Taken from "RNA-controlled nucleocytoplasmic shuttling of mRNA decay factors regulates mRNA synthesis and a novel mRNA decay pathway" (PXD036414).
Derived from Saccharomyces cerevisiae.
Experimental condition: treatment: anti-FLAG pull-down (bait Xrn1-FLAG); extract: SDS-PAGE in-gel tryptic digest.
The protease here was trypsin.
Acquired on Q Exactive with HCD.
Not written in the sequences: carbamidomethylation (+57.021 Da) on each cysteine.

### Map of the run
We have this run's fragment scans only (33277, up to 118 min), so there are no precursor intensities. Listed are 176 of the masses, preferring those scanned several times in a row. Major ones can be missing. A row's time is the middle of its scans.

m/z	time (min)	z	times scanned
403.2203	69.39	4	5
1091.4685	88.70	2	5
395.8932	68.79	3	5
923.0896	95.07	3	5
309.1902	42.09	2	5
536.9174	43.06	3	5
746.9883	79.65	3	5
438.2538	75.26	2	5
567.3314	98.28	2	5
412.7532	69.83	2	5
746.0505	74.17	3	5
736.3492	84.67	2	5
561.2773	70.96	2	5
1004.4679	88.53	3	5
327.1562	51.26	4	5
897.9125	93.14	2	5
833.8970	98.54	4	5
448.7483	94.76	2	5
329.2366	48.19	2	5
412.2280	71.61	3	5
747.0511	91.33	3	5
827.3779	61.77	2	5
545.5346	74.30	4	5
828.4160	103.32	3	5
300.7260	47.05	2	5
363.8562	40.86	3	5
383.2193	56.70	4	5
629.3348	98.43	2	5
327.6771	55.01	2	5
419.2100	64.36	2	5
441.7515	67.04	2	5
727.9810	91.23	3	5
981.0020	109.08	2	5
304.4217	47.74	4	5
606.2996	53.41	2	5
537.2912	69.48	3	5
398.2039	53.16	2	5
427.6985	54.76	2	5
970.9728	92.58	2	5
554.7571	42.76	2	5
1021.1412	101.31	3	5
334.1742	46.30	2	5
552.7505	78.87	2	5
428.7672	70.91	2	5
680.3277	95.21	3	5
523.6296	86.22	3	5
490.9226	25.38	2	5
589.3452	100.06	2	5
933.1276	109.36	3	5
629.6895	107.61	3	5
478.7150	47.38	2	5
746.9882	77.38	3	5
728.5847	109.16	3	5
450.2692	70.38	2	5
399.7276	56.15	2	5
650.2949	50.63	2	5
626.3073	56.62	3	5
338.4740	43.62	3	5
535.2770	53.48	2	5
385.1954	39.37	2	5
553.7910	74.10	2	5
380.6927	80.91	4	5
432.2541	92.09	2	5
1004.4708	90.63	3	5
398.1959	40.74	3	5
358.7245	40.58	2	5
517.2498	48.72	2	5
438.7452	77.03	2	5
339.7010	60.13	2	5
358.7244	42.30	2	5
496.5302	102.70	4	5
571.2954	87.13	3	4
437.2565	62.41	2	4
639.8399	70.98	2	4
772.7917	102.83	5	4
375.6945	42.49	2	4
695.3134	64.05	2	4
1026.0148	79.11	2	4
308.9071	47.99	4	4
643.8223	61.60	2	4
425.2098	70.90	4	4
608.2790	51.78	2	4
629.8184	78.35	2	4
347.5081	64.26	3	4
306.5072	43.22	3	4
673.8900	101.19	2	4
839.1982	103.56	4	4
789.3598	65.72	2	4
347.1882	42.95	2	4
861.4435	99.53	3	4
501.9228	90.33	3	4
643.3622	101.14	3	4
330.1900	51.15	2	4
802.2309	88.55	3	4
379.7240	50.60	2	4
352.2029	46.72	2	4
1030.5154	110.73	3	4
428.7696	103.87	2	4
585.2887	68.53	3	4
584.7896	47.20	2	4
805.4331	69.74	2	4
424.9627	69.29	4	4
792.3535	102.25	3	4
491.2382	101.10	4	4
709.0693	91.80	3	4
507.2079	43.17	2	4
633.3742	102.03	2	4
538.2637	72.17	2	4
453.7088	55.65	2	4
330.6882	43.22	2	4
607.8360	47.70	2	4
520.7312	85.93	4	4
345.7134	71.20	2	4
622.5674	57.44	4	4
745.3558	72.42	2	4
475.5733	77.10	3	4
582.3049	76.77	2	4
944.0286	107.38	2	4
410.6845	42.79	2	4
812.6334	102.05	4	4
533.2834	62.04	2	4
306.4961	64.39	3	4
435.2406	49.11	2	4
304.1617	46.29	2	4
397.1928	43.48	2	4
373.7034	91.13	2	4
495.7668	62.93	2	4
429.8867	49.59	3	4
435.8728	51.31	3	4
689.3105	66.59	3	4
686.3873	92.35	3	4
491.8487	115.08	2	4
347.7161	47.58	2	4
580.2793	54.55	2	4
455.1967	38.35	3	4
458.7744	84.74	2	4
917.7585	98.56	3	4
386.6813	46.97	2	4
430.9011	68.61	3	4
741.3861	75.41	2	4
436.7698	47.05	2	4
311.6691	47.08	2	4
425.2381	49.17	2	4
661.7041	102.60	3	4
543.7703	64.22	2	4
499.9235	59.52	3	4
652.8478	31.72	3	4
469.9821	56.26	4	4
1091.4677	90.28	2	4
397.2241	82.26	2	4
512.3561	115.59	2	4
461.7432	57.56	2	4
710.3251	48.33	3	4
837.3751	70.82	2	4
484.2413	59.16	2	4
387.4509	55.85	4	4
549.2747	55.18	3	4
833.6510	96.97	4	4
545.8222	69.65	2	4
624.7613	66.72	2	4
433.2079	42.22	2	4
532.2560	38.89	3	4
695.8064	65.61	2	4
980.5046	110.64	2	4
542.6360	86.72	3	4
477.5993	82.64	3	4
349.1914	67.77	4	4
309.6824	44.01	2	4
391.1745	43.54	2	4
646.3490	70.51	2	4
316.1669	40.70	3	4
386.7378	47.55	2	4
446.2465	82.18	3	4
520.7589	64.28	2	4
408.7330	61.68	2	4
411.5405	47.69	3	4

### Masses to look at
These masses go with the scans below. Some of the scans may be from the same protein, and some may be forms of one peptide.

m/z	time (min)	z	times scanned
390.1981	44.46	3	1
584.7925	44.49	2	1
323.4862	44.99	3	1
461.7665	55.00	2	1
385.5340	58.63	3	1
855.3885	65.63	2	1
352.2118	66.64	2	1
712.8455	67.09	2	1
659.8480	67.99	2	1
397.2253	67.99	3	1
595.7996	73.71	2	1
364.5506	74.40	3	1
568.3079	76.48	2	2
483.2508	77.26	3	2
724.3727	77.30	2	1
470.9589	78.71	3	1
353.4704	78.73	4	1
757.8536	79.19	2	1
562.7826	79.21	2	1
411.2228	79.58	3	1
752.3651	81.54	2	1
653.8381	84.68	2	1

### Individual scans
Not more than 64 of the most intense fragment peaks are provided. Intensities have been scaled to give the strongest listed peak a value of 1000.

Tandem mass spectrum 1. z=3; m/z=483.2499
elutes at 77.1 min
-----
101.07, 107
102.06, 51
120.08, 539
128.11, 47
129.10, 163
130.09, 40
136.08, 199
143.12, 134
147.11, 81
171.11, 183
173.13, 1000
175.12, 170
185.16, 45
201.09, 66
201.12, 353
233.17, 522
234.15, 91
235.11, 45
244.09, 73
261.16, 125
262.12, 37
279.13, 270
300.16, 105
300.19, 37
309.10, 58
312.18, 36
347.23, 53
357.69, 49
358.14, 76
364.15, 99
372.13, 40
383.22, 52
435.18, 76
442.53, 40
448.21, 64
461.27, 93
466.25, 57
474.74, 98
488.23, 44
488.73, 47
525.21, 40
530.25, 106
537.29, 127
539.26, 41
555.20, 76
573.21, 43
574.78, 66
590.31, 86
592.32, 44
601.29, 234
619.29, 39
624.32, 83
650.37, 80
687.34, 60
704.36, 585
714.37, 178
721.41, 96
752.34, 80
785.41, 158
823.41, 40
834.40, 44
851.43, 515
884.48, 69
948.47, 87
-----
Peak annotations: y1+ +R (175.12), y2+ +H (312.18), y3+ +A (383.22), y4+ +M(ox) (530.25), y5+ +A (601.29), y6+ +I (714.37), y6++ (357.69), y7+ +A (785.41), y8+ +Y (948.47), y8++ (474.74), y9++ +E (539.26), y10++ +A (574.78), y11++ +V (624.32), b2+ +TV (201.12), b3+ +V (300.19), y4-CH4SO+ (466.25), y5-CH4SO+ (537.29), y6-CH4SO+ (650.37), y7-CH4SO+ (721.41), y8-CH4SO+ (884.48), y11-CH4SO++ (592.32), a2+ (173.13), int(VAE) (300.16), int(AEY) (364.15), Imm-E (102.06), Imm-Y (136.08)
Candidate sequences: {"TVVAEYAIAM(ox)AHR": "99%"}
Protein: Antiviral helicase SKI2 (SKI2, P35207)

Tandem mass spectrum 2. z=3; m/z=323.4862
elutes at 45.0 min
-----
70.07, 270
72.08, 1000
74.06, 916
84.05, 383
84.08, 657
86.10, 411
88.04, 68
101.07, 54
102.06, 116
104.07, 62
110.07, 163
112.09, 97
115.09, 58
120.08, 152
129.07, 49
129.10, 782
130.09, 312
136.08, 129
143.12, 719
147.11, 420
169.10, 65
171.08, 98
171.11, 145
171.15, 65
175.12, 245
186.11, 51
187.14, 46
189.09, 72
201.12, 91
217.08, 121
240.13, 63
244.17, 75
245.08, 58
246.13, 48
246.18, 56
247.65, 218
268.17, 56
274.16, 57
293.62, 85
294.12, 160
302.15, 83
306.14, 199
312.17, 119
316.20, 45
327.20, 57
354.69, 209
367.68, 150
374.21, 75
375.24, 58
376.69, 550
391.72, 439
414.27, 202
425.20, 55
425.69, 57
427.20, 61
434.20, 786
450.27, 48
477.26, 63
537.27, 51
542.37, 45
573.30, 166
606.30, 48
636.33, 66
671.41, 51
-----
Peak annotations: y1+ +R (175.12), y3++ +YR (247.65), y4++ +E (312.17), y5++ +E (376.69), y6++ +D (434.20), b2+ +TD (217.08), y3-NH3+ (477.26), y4-NH3+ (606.30), y5-H2O++ (367.68), y6-H2O++ (425.20), y6-NH3++ (425.69), a1+ (74.06), a2+ (189.09), Imm-E-H2O (84.05), Imm-D (88.04), Imm-E (102.06), Imm-R-NH3 (112.09), Imm-Y (136.08)
Candidate sequences: {"TDEEYRR": "99%"}
Protein: Protein GCN20 (GCN20, P43535)

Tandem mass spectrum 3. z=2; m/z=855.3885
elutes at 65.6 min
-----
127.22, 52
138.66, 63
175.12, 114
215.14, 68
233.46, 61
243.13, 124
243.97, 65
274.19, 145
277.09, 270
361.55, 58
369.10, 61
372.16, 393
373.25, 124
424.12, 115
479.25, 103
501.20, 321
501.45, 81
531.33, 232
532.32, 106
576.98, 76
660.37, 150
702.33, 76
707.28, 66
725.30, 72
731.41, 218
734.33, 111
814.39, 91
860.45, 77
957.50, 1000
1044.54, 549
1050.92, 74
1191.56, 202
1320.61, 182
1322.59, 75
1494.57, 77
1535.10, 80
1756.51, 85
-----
Peak annotations: y1+ +R (175.12), y2+ +V (274.19), y3+ +V (373.25), y5+ +GT (531.33), y6+ +E (660.37), y7+ +A (731.41), y8+ +E (860.45), y9+ +P (957.50), y9++ (479.25), y10+ +S (1044.54), y11+ +M(ox) (1191.56), y12+ +E (1320.61), y13++ +M(ox) (734.33), b2+ +EI (243.13), y13-CH4SO++ (702.33), b3-H2O+ (372.16), b4-H2O+ (501.20), a2+ (215.14), int(M(ox)E) (277.09), int(M(ox)EM(ox)) (424.12)
Candidate sequences: {"EIM(ox)EM(ox)SPEAEGTVVR": "99%"}
Protein: Antiviral helicase SKI2 (SKI2, P35207)

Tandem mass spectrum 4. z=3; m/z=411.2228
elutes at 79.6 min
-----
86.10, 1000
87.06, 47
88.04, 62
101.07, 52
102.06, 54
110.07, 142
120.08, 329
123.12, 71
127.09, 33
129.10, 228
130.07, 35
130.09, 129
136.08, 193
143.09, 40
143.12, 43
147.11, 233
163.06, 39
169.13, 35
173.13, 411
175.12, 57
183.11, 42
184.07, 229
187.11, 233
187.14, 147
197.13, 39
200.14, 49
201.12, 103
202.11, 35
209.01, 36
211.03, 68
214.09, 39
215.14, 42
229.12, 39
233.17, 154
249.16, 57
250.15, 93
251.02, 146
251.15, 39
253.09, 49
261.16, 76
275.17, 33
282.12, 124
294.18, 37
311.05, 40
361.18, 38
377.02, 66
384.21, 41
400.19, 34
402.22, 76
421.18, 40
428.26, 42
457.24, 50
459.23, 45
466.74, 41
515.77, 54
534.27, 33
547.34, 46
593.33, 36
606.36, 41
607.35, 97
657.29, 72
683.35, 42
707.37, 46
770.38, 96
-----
Peak annotations: y1+ +K (147.11), y6+ (657.29), y7+ +I (770.38), y8++ +F (459.23), y9++ +L (515.77), b2+ +SI (201.12), y1-H2O+ (129.10), y1-NH3+ (130.09), y2-NH3+ (187.11), b2-H2O+ (183.11), b10-NH3++ (534.27), a2+ (173.13), int(ID) (229.12), int(LF-CO) (233.17), int(LF) (261.16), int(HSG) (282.12), Imm-L/I (86.10), Imm-N (87.06), Imm-D (88.04), Imm-H (110.07), Imm-F (120.08)
Candidate sequences: {"SILFIDNHSGK at M+1": "99%"}
Protein: Pre-mRNA-splicing factor RSE1 (RSE1, Q04693)

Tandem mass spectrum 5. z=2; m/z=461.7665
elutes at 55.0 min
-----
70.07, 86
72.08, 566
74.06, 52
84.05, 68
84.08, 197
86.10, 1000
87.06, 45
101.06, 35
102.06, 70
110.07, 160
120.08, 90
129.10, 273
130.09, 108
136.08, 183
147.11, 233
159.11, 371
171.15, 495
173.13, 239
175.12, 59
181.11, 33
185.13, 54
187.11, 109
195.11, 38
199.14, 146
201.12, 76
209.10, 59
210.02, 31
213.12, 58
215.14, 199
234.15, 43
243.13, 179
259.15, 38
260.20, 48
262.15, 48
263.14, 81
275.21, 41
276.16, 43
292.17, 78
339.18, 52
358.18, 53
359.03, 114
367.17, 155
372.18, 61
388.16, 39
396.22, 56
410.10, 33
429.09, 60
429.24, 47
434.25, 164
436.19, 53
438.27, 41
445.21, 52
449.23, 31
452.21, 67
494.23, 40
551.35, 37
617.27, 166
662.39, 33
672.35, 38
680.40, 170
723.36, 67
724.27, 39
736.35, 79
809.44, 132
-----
Peak annotations: y1+ +K (147.11), y2+ +K (275.21), y3+ +Y (438.27), y4+ +I (551.35), y5+ +E (680.40), y6+ +E (809.44), b2+ +IE (243.13), b3+ +E (372.18), y1-H2O+ (129.10), y1-NH3+ (130.09), y5-H2O+ (662.39), y6-H2O++ (396.22), a2+ (215.14), Imm-E-H2O (84.05), Imm-K-NH3 (84.08), Imm-L/I (86.10), Imm-E (102.06), Imm-Y (136.08)
Candidate sequences: {"IEEIYKK": "98%"}
Protein: Antiviral helicase SKI2 (SKI2, P35207) (or a close relative)

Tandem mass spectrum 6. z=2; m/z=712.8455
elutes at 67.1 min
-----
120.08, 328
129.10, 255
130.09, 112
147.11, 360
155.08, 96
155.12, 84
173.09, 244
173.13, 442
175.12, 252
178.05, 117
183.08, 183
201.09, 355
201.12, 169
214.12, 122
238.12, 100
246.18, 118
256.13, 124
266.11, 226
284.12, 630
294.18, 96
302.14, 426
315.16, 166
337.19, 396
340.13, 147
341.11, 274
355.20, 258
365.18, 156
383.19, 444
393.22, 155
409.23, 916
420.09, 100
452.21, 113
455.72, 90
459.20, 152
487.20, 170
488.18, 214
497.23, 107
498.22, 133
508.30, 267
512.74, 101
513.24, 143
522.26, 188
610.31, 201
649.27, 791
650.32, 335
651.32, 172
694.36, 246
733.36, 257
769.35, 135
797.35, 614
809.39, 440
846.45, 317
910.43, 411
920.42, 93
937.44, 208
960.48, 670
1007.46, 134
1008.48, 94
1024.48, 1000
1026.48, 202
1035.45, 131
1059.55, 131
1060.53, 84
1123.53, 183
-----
Peak annotations: y1+ +K (147.11), y2+ +V (246.18), y3+ +M(ox) (393.22), y4+ +E (522.26), y5+ +Q (650.32), y6+ +M(ox) (797.35), y7+ +L (910.43), y7++ (455.72), y8+ +N (1024.48), y8++ (512.74), b2+ +EA (201.09), b3+ +T (302.14), y1-H2O+ (129.10), y1-NH3+ (130.09), y6-CH4SO+ (733.36), y8-CH4SO+ (960.48), y8-NH3+ (1007.46), y9-CH4SO+ (1059.55), b2-H2O+ (183.08), b3-H2O+ (284.12), b4-H2O+ (383.19), b5-H2O+ (497.23), b5-NH3+ (498.22), b6-H2O+ (610.31), a2+ (173.09), int(TVN) (315.16)
Candidate sequences: {"EATVNLM(ox)QEM(ox)VK": "99%"}
Protein: Antiviral helicase SKI2 (SKI2, P35207)

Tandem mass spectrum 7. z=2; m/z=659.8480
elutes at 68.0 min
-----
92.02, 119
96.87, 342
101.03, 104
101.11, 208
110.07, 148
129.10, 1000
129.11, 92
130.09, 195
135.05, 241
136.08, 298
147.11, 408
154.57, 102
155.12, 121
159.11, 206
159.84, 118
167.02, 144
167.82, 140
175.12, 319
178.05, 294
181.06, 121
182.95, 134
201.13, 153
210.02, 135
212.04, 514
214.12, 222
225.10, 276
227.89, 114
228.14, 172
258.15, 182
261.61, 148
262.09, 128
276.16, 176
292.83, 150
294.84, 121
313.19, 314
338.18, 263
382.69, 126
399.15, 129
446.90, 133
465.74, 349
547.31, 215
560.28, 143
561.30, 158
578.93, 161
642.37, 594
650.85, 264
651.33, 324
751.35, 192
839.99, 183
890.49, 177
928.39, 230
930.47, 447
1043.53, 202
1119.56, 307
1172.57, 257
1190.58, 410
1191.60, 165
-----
Peak annotations: y1+ +K (147.11), y2+ +E (276.16), y5+ +SLA (547.31), y8+ +ELT (890.49), y10+ +ND (1119.56), y10++ (560.28), y11+ +A (1190.58), b10+ (1043.53), b11+ +E (1172.57), y1-H2O+ (129.10), y1-NH3+ (130.09), y2-H2O+ (258.15), a1+ (101.11), p-H2O++ (650.85), p-NH3++ (651.33)
Candidate sequences: {"KANDELTSLAEK": "99%"}
Protein: ATP-dependent rRNA helicase RRP3 (RRP3, P38712)

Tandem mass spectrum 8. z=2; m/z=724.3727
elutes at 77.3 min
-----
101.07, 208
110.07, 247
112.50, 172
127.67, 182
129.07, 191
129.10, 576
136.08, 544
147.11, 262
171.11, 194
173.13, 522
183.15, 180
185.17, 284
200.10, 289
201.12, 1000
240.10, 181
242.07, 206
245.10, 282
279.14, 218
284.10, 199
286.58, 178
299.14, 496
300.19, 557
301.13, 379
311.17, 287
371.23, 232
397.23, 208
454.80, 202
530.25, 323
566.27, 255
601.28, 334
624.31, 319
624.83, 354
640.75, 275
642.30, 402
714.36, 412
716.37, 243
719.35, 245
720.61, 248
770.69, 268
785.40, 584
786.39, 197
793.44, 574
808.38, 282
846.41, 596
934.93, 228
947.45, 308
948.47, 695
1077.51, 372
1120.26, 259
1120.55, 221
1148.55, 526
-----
Same neutral mass as scan 1, at another charge and at about the same time. Recurring here: that scan's b2+, b3+, y4+, y5+, y6+, y7+, y8+ and y11++.
Peak annotations: y4+ (530.25), y5+ +A (601.28), y6+ +I (714.36), y7+ +A (785.40), y8+ +Y (948.47), y9+ +E (1077.51), y10+ +A (1148.55), y11++ +V (624.31), b2+ +TV (201.12), b3+ +V (300.19), b4+ +A (371.23), y10-NH3++ (566.27), a2+ (173.13), int(VA) (171.11), Imm-H (110.07), Imm-Y (136.08)
Candidate sequences: {"TVVAEYAIAM(ox)AHR": "99%"}
Protein: Antiviral helicase SKI2 (SKI2, P35207)

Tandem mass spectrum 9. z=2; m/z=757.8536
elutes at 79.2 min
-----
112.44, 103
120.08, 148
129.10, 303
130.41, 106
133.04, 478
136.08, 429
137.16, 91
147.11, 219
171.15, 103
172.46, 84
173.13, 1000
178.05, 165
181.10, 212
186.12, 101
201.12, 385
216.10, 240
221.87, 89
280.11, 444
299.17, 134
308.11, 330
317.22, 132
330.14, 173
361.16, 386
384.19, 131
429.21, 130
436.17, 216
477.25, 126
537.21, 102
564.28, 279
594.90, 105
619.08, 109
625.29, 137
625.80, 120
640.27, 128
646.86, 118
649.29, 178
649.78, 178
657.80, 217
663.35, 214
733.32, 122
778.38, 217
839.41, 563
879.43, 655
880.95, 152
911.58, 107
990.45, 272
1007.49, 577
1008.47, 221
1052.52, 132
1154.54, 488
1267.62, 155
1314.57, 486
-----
Peak annotations: y1+ +K (147.11), y3+ +GI (317.22), y4+ +C (477.25), y5+ +S (564.28), y6+ +V (663.35), y7+ +D (778.38), y8+ +T (879.43), y9+ +Q (1007.49), y10+ +F (1154.54), y11+ +C (1314.57), y11++ (657.80), b2+ +TV (201.12), b3+ +C (361.16), y1-H2O+ (129.10), y9-NH3+ (990.45), y11-NH3++ (649.29), a2+ (173.13), int(CF-CO) (280.11), int(CF) (308.11), int(CFQ) (436.17), int(CFQT) (537.21), Imm-F (120.08), Imm-C(cam) (133.04)
Candidate sequences: {"TVCFQTDVSCGIK": "99%"}
Protein: FKBP12-associated protein 1 (FAP1, P53971)

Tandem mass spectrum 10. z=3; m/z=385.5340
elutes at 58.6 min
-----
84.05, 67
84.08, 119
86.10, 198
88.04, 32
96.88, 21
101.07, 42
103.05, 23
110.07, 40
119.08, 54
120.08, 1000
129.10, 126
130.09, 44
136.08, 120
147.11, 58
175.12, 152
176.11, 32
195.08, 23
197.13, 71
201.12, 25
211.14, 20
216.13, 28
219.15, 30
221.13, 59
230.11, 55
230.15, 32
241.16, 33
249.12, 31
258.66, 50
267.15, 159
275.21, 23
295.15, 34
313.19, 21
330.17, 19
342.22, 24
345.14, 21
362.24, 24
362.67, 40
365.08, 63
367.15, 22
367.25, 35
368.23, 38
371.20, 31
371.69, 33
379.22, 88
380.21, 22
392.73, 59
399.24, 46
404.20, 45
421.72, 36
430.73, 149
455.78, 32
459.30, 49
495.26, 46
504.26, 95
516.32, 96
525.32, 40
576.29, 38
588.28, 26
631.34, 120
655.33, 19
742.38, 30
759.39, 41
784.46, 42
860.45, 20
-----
Peak annotations: y1+ +K (147.11), y2+ +K (275.21), y3+ +S (362.24), y4+ +P (459.30), y4++ (230.15), y5+ +G (516.32), y5++ (258.66), y6+ +D (631.34), y7+ +Q (759.39), y7++ (380.21), y8+ +T (860.45), y8++ (430.73), y9++ +F (504.26), b2+ +FF (295.15), y1-H2O+ (129.10), y1-NH3+ (130.09), y7-NH3+ (742.38), y7-H2O++ (371.20), y7-NH3++ (371.69), y8-H2O++ (421.72), y9-H2O++ (495.26), a2+ (267.15), int(SK) (216.13), int(FT-CO) (221.13), int(TQ) (230.11), int(FT) (249.12), int(PSK) (313.19), int(TQD) (345.14), Imm-Q-NH3 (84.05), Imm-K-NH3 (84.08), Imm-D (88.04), Imm-Q (101.07), Imm-F (120.08)
Candidate sequences: {"FFTQDGPSKK": "99%"}
Protein: Antiviral helicase SKI2 (SKI2, P35207)

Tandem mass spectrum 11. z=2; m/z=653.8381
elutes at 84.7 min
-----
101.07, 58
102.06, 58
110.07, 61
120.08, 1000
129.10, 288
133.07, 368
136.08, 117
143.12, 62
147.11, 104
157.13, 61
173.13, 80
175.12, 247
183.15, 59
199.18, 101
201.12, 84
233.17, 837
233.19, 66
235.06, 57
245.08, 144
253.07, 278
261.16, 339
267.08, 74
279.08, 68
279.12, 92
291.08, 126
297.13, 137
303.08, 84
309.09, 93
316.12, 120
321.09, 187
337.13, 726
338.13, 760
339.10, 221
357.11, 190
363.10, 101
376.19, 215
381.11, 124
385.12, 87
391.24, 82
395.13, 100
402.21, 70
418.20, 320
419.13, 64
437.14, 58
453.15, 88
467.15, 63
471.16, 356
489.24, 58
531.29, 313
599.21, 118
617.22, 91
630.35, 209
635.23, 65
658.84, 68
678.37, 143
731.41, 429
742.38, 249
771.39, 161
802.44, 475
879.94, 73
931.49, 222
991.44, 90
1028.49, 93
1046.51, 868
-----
Peak annotations: y1+ +R (175.12), y4+ +GAD (418.20), y5+ +I (531.29), y6+ +V (630.35), y7+ +T (731.41), y8+ +A (802.44), y9+ +E (931.49), y10+ +D (1046.51), b2+ +FL (261.16), b3+ +D (376.19), y10-H2O+ (1028.49), a2+ (233.17), int(TV-CO) (173.13), int(TV) (201.12), int(DE) (245.08), int(DEA) (316.12), Imm-E (102.06), Imm-F (120.08)
Candidate sequences: {"FLDEATVIGADR": "99%"}
Protein: Pre-mRNA-splicing factor RSE1 (RSE1, Q04693)

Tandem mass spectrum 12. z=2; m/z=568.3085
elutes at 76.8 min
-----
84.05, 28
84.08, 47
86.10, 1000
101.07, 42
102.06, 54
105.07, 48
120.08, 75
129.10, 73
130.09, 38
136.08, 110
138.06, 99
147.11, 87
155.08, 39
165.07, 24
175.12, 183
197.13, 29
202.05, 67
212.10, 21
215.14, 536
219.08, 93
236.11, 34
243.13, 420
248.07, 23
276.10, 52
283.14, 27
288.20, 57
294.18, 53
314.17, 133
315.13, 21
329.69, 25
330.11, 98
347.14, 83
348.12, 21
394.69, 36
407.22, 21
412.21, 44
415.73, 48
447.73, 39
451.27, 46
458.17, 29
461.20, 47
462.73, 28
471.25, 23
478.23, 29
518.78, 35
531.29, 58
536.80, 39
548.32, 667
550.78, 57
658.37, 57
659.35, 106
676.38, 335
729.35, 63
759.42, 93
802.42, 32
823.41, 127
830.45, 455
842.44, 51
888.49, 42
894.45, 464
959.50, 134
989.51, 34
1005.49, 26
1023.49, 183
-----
Peak annotations: y1+ +K (147.11), y2+ +F (294.18), b6+ (729.35), b7+ +I (842.44), b8+ +F (989.51), y1-H2O+ (129.10), y1-NH3+ (130.09), Imm-E-H2O (84.05), Imm-K-NH3 (84.08), Imm-L/I (86.10), Imm-E (102.06), Imm-F (120.08)
Candidate sequences: {"TNIRDEIFK": "85%"}
Protein: Antiviral helicase SKI2 (SKI2, P35207)

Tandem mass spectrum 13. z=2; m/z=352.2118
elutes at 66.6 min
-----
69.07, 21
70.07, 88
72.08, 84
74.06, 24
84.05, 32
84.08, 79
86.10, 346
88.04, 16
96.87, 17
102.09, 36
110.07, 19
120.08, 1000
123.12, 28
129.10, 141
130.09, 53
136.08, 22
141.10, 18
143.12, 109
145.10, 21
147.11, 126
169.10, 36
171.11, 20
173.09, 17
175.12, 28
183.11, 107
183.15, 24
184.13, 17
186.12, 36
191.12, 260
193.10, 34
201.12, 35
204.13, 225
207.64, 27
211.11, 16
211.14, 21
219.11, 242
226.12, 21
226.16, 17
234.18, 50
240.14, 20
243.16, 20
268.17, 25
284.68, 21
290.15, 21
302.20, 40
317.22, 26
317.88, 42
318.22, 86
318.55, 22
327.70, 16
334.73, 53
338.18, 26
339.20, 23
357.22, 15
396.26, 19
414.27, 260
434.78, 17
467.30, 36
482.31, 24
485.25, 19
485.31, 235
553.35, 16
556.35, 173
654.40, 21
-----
Peak annotations: y1+ +K (147.11), y2+ +G (204.13), y3+ +L (317.22), y4+ +P (414.27), y4++ (207.64), y5+ +A (485.31), y5++ (243.16), y6+ +A (556.35), b2+ +FA (219.11), b3+ +A (290.15), y1-H2O+ (129.10), y1-NH3+ (130.09), y2-H2O+ (186.12), y4-H2O+ (396.26), a2+ (191.12), int(AP-CO) (141.10), int(LG-CO) (143.12), int(AP) (169.10), int(LG) (171.11), int(PL-CO) (183.15), int(PL) (211.14), int(AAP) (240.14), int(PLG) (268.17), int(APLG) (339.20), Imm-P (70.07), Imm-K-NH3 (84.08), Imm-L/I (86.10), Imm-F (120.08)
Candidate sequences: {"FAAPLGK": "99%"}
Protein: Antiviral helicase SKI2 (SKI2, P35207)

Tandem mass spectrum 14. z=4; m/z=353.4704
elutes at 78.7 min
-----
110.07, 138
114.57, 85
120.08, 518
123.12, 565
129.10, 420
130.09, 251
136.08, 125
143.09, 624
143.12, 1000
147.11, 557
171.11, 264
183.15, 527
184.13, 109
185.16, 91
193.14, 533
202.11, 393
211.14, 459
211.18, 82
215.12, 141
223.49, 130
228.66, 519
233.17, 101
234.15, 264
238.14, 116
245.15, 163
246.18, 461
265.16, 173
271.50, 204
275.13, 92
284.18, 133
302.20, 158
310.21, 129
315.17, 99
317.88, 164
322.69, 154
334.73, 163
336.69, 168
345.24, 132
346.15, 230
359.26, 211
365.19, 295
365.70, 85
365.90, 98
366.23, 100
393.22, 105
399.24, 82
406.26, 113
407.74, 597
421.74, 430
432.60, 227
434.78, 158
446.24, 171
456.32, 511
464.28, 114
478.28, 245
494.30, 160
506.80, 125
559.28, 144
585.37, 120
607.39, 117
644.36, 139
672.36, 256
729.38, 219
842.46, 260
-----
Peak annotations: y1+ +K (147.11), y2+ +V (246.18), y3+ +I (359.26), y4+ +P (456.32), y4++ (228.66), b2+ +GI (171.11), b5+ +AVH (478.28), b7+ +HG (672.36), b7++ (336.69), b8+ +G (729.38), b8++ (365.19), b9+ +L (842.46), b9++ (421.74), y1-H2O+ (129.10), y1-NH3+ (130.09), a2+ (143.12), a7+ (644.36), int(PIV) (310.21), Imm-H (110.07)
Candidate sequences: {"GIAVHHGGLLPIVK": "99%"}
Protein: Antiviral helicase SKI2 (SKI2, P35207)

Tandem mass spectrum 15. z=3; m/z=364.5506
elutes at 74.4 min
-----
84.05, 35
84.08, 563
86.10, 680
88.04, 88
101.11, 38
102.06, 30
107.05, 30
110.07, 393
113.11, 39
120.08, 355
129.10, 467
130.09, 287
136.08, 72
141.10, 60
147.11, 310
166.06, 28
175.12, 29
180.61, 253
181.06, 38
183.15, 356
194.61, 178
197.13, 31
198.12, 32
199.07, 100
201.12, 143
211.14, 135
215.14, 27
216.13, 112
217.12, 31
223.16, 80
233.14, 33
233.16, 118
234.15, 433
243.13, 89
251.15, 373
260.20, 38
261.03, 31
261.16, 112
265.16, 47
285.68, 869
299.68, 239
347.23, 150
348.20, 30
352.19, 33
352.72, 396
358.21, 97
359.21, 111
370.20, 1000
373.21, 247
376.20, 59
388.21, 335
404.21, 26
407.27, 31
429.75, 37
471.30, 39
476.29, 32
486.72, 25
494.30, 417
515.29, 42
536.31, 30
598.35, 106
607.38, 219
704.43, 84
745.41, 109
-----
Peak annotations: y1+ +K (147.11), y2+ +S (234.15), y4+ +LF (494.30), y5+ +I (607.38), b2+ +EL (243.13), b5+ +IEI (598.35), y1-H2O+ (129.10), y1-NH3+ (130.09), y2-H2O+ (216.13), y2-NH3+ (217.12), y4-H2O+ (476.29), a1+ (102.06), a2+ (215.14), Imm-E-H2O (84.05), Imm-K-NH3 (84.08), Imm-L/I (86.10), Imm-K (101.11), Imm-F (120.08)
Candidate sequences: {"ELIEILFSK": "85%", "ELIEIFLSK": "10%"}
The order of two neighbouring residues is in doubt.
Protein: Antiviral helicase SKI2 (SKI2, P35207)

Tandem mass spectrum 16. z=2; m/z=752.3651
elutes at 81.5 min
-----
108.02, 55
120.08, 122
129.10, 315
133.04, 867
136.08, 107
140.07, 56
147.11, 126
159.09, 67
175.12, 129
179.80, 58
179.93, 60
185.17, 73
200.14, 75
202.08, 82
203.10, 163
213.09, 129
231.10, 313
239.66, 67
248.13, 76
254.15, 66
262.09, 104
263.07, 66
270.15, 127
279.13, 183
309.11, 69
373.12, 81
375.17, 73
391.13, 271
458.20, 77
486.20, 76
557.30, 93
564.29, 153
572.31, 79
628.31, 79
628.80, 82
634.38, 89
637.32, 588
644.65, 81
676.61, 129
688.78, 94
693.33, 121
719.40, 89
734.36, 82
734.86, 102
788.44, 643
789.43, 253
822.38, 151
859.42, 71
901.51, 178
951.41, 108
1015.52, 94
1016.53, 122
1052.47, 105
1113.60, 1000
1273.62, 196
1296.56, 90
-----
Peak annotations: y1+ +K (147.11), y7+ (788.44), y8+ +L (901.51), y9+ +D (1016.53), y10+ +P (1113.60), y10++ (557.30), y11+ +C (1273.62), y11++ (637.32), b2+ +TE (231.10), b3+ +C (391.13), y1-H2O+ (129.10), y11-H2O++ (628.31), y11-NH3++ (628.80), y12-NH3++ (693.33), b2-H2O+ (213.09), b3-H2O+ (373.12), a2+ (203.10), int(CPDL) (486.20), Imm-C(cam) (133.04)
Candidate sequences: {"TECPDLPCATLVK": "99%"}
Protein: FKBP12-associated protein 1 (FAP1, P53971)

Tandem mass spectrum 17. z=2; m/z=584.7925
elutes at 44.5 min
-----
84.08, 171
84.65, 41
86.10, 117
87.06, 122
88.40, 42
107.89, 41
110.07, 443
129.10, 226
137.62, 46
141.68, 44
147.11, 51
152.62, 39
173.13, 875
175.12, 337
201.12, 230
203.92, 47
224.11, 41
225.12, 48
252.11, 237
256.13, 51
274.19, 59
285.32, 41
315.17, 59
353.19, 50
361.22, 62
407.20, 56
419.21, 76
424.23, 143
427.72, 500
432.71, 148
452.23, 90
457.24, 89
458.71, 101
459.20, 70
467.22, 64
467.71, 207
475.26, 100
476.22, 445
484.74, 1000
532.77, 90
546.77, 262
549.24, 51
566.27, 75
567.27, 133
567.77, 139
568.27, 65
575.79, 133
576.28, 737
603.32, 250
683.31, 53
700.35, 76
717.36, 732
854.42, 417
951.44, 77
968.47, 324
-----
Peak annotations: y1+ +R (175.12), y2+ +V (274.19), y3+ +S (361.22), y4+ +N (475.26), y5+ +Q (603.32), y6+ +N (717.36), y7+ +H (854.42), y7++ (427.72), y8+ +N (968.47), y8++ (484.74), b2+ +SI (201.12), b3+ +N (315.17), b4+ +H (452.23), b5+ +N (566.27), y6-NH3+ (700.35), y7-NH3++ (419.21), y8-NH3+ (951.44), y8-NH3++ (476.22), y9-NH3++ (532.77), b5-NH3+ (549.24), a2+ (173.13), a4+ (424.23), p-H2O++ (575.79), p-NH3++ (576.28), int(NH-CO) (224.11), int(NH) (252.11), Imm-L/I (86.10), Imm-N (87.06), Imm-H (110.07)
Candidate sequences: {"SINHNQNSVR": "90%"}
Protein: Antiviral helicase SKI2 (SKI2, P35207)

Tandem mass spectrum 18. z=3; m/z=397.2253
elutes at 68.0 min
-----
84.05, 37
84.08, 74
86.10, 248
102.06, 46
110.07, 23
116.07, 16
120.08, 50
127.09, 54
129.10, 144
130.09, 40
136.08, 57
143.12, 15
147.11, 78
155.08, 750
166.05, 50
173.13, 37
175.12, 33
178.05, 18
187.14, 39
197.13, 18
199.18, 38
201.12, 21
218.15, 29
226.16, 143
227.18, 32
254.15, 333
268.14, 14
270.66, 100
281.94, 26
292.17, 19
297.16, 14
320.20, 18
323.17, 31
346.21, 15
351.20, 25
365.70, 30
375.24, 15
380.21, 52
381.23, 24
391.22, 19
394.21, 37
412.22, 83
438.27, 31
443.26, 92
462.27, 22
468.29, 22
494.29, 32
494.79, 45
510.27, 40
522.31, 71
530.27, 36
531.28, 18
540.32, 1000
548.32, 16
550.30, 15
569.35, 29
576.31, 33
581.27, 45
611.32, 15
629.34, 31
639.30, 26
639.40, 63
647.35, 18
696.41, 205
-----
Compared with scan 5, this peptide measures about 267.14 Da heavier. The peaks in common include that scan's y1+ and y3+. Shifted by that mass: that scan's b2+ to 510.27 (b4+ here), b3+ to 639.30 (b5+ here).
Peak annotations: y1+ +K (147.11), y3+ +YK (438.27), b2+ +(pyro)-QR (268.14), b3+ +I (381.23), b4+ +E (510.27), b5+ +E (639.30), y1-H2O+ (129.10), y1-NH3+ (130.09), a1+ (84.05), p-H2O+++ (391.22), Imm-K-NH3 (84.08), Imm-L/I (86.10), Imm-E (102.06), Imm-Y (136.08)
Candidate sequences: {"(pyro)-QRIEEIYKK": "90%"}
Protein: Antiviral helicase SKI2 (SKI2, P35207)

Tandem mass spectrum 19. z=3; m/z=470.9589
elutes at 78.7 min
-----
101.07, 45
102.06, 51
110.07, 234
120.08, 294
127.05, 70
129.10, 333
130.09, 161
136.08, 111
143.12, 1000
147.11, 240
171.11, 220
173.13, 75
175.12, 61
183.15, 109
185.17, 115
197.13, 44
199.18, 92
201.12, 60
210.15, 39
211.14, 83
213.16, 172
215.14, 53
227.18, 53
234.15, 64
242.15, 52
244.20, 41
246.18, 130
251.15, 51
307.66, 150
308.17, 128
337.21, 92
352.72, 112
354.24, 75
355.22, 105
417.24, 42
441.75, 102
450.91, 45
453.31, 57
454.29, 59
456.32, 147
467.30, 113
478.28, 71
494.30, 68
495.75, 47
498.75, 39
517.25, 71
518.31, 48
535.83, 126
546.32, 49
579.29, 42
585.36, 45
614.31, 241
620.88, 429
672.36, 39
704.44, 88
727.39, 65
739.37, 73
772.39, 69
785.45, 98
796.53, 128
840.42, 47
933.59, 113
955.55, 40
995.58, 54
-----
Same neutral mass as scan 14, in a different charge state and at about the same time. Shared peaks include that scan's b2+, b5+, b7+, y1+, y2+ and y4+.
Peak annotations: y1+ +K (147.11), y2+ +V (246.18), y4+ +PI (456.32), y8+ (796.53), y9+ +H (933.59), y9++ (467.30), y10++ +H (535.83), y11++ +V (585.36), y12++ +A (620.88), b2+ +GI (171.11), b3+ +A (242.15), b5+ +VH (478.28), b6++ +H (308.17), b7+ +G (672.36), b10+ +GLL (955.55), y1-H2O+ (129.10), y1-NH3+ (130.09), a2+ (143.12), int(LP-CO) (183.15), int(IV-CO) (185.17), int(LL-CO) (199.18), int(LP) (211.14), int(IV) (213.16), int(LL) (227.18), Imm-H (110.07)
Candidate sequences: {"GIAVHHGGLLPIVK": "99%"}
Protein: Antiviral helicase SKI2 (SKI2, P35207)

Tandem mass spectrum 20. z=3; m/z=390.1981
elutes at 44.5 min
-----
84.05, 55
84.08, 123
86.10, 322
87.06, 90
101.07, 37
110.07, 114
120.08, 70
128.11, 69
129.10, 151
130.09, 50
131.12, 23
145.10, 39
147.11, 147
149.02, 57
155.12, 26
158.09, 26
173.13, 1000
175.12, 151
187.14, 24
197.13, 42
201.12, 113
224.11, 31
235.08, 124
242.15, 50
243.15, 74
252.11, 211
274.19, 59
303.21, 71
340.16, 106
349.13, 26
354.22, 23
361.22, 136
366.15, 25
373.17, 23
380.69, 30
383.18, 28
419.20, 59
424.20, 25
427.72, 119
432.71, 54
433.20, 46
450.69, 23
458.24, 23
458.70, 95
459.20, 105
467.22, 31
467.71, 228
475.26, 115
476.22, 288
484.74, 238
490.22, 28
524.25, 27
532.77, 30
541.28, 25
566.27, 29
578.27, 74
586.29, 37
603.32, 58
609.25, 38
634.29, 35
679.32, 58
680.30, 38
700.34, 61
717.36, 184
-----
The same neutral mass as scan 17, in a different charge state and at about the same time. The peaks in common include that scan's y1+, y2+, y3+, y4+, y5+, y6+, y7++ and y8++.
Peak annotations: y1+ +R (175.12), y2+ +V (274.19), y3+ +S (361.22), y4+ +N (475.26), y5+ +Q (603.32), y6+ +N (717.36), y7++ +H (427.72), y8++ +N (484.74), y9++ +I (541.28), b2+ +SI (201.12), b5+ +NHN (566.27), y1-NH3+ (158.09), y4-NH3+ (458.24), y5-NH3+ (586.29), y6-NH3+ (700.34), y7-NH3++ (419.20), y8-NH3++ (476.22), y9-NH3++ (532.77), a2+ (173.13), int(NH-CO) (224.11), int(NH) (252.11), int(NHN) (366.15), Imm-Q-NH3 (84.05), Imm-L/I (86.10), Imm-N (87.06), Imm-Q (101.07), Imm-H (110.07)
Candidate sequences: {"SINHNQNSVR": "99%"}
Protein: Antiviral helicase SKI2 (SKI2, P35207)

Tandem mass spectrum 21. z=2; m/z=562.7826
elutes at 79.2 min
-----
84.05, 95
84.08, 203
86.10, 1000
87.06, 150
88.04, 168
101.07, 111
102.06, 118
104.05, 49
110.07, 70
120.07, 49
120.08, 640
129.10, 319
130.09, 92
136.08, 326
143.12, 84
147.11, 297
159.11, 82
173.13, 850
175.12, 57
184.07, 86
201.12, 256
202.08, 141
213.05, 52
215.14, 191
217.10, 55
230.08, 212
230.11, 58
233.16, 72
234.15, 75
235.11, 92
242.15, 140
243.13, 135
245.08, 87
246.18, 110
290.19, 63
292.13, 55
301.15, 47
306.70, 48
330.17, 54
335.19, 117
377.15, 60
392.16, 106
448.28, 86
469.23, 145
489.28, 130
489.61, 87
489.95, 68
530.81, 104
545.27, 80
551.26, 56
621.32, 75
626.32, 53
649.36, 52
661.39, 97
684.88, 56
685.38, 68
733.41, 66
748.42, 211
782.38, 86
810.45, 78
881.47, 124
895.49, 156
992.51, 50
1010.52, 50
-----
Peak annotations: y1+ +K (147.11), y2+ +S (234.15), y3+ +T (335.19), y4+ +L (448.28), y6+ +NV (661.39), y7+ +S (748.42), y8+ +F (895.49), y9+ +D (1010.52), b2+ +ND (230.08), b3+ +F (377.15), y1-H2O+ (129.10), y1-NH3+ (130.09), y9-H2O+ (992.51), b2-NH3+ (213.05), a1+ (87.06), a2+ (202.08), int(SNV) (301.15), Imm-K-NH3 (84.08), Imm-L/I (86.10), Imm-D (88.04), Imm-F (120.08)
Candidate sequences: {"NDFSNVLTSK": "99%"}
Protein: Pre-mRNA-splicing factor RSE1 (RSE1, Q04693)

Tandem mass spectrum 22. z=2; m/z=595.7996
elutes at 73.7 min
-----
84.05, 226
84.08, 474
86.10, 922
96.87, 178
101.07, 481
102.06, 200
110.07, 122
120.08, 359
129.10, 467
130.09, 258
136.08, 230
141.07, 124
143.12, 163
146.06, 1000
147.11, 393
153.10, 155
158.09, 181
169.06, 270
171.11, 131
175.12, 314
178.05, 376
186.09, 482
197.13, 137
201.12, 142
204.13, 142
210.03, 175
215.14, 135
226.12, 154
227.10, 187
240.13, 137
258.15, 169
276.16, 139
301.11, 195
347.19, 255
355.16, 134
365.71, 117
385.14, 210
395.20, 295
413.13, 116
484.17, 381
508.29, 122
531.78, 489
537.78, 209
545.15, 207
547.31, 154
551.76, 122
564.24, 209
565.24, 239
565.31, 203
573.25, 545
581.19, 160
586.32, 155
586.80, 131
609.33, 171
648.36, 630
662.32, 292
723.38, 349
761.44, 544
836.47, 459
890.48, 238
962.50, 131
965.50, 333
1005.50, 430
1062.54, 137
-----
Compared with scan 7, this peptide measures about 128.10 Da lighter. The peaks in common include that scan's y1+, y2+, y5+ and y8+.
Peak annotations: y1+ +K (147.11), y2+ +E (276.16), y3+ +A (347.19), y5+ +SL (547.31), y6+ +T (648.36), y7+ +L (761.44), y8+ +E (890.48), y9+ +D (1005.50), b2+ +AN (186.09), b3+ +D (301.11), y1-H2O+ (129.10), y1-NH3+ (130.09), y2-H2O+ (258.15), b2-NH3+ (169.06), b4-NH3+ (413.13), a2+ (158.09), Imm-E-H2O (84.05), Imm-K-NH3 (84.08), Imm-L/I (86.10), Imm-E (102.06)
Candidate sequences: {"ANDELTSLAEK": "99%"}
Protein: ATP-dependent rRNA helicase RRP3 (RRP3, P38712)

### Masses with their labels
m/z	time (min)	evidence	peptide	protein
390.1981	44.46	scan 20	SINHNQNSVR	SKI2
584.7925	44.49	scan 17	SINHNQNSVR	SKI2
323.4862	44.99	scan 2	TDEEYRR	GCN20
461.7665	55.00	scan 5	IEEIYKK	SKI2 (or a close relative)
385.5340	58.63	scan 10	FFTQDGPSKK	SKI2
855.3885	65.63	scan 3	EIM(ox)EM(ox)SPEAEGTVVR	SKI2
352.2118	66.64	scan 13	FAAPLGK	SKI2
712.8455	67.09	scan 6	EATVNLM(ox)QEM(ox)VK	SKI2
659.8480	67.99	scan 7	KANDELTSLAEK	RRP3
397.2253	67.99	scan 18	(pyro)-QRIEEIYKK	SKI2
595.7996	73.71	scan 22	ANDELTSLAEK	RRP3
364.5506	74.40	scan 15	ELIEILFSK	SKI2
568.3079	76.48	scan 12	TNIRDEIFK	SKI2
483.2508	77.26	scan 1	TVVAEYAIAM(ox)AHR	SKI2
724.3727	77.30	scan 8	TVVAEYAIAM(ox)AHR	SKI2
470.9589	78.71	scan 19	GIAVHHGGLLPIVK	SKI2
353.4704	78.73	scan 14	GIAVHHGGLLPIVK	SKI2
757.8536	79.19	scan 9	TVCFQTDVSCGIK	FAP1
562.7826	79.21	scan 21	NDFSNVLTSK	RSE1
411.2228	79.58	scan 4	SILFIDNHSGK at M+1	RSE1
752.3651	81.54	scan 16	TECPDLPCATLVK	FAP1
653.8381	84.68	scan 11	FLDEATVIGADR	RSE1

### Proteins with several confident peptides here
- Scans 1, 3, 5, 6, 8, 10, 12, 13, 14, 15, 17, 18, 19 and 20: 11 peptides of Antiviral helicase SKI2 (SKI2, P35207). These scans cover residues 140-149, 358-370, 603-612, 691-713, 880-891, 988-994, 1040-1048, 1176-1184 and 1226-1240 of its 1287 residues. 1 of the peptides could also come from a close relative.
- Scans 4, 11 and 21: 3 peptides of Pre-mRNA-splicing factor RSE1 (RSE1, Q04693). These scans cover residues 449-458, 938-948 and 1123-1134 of its 1361 residues.
- Scans 7 and 22: 2 peptides of ATP-dependent rRNA helicase RRP3 (RRP3, P38712). These scans cover residues 11-22 of its 501 residues.
- Scans 9 and 16: 2 peptides of FKBP12-associated protein 1 (FAP1, P53971). These scans cover residues 566-578 and 627-639 of its 965 residues.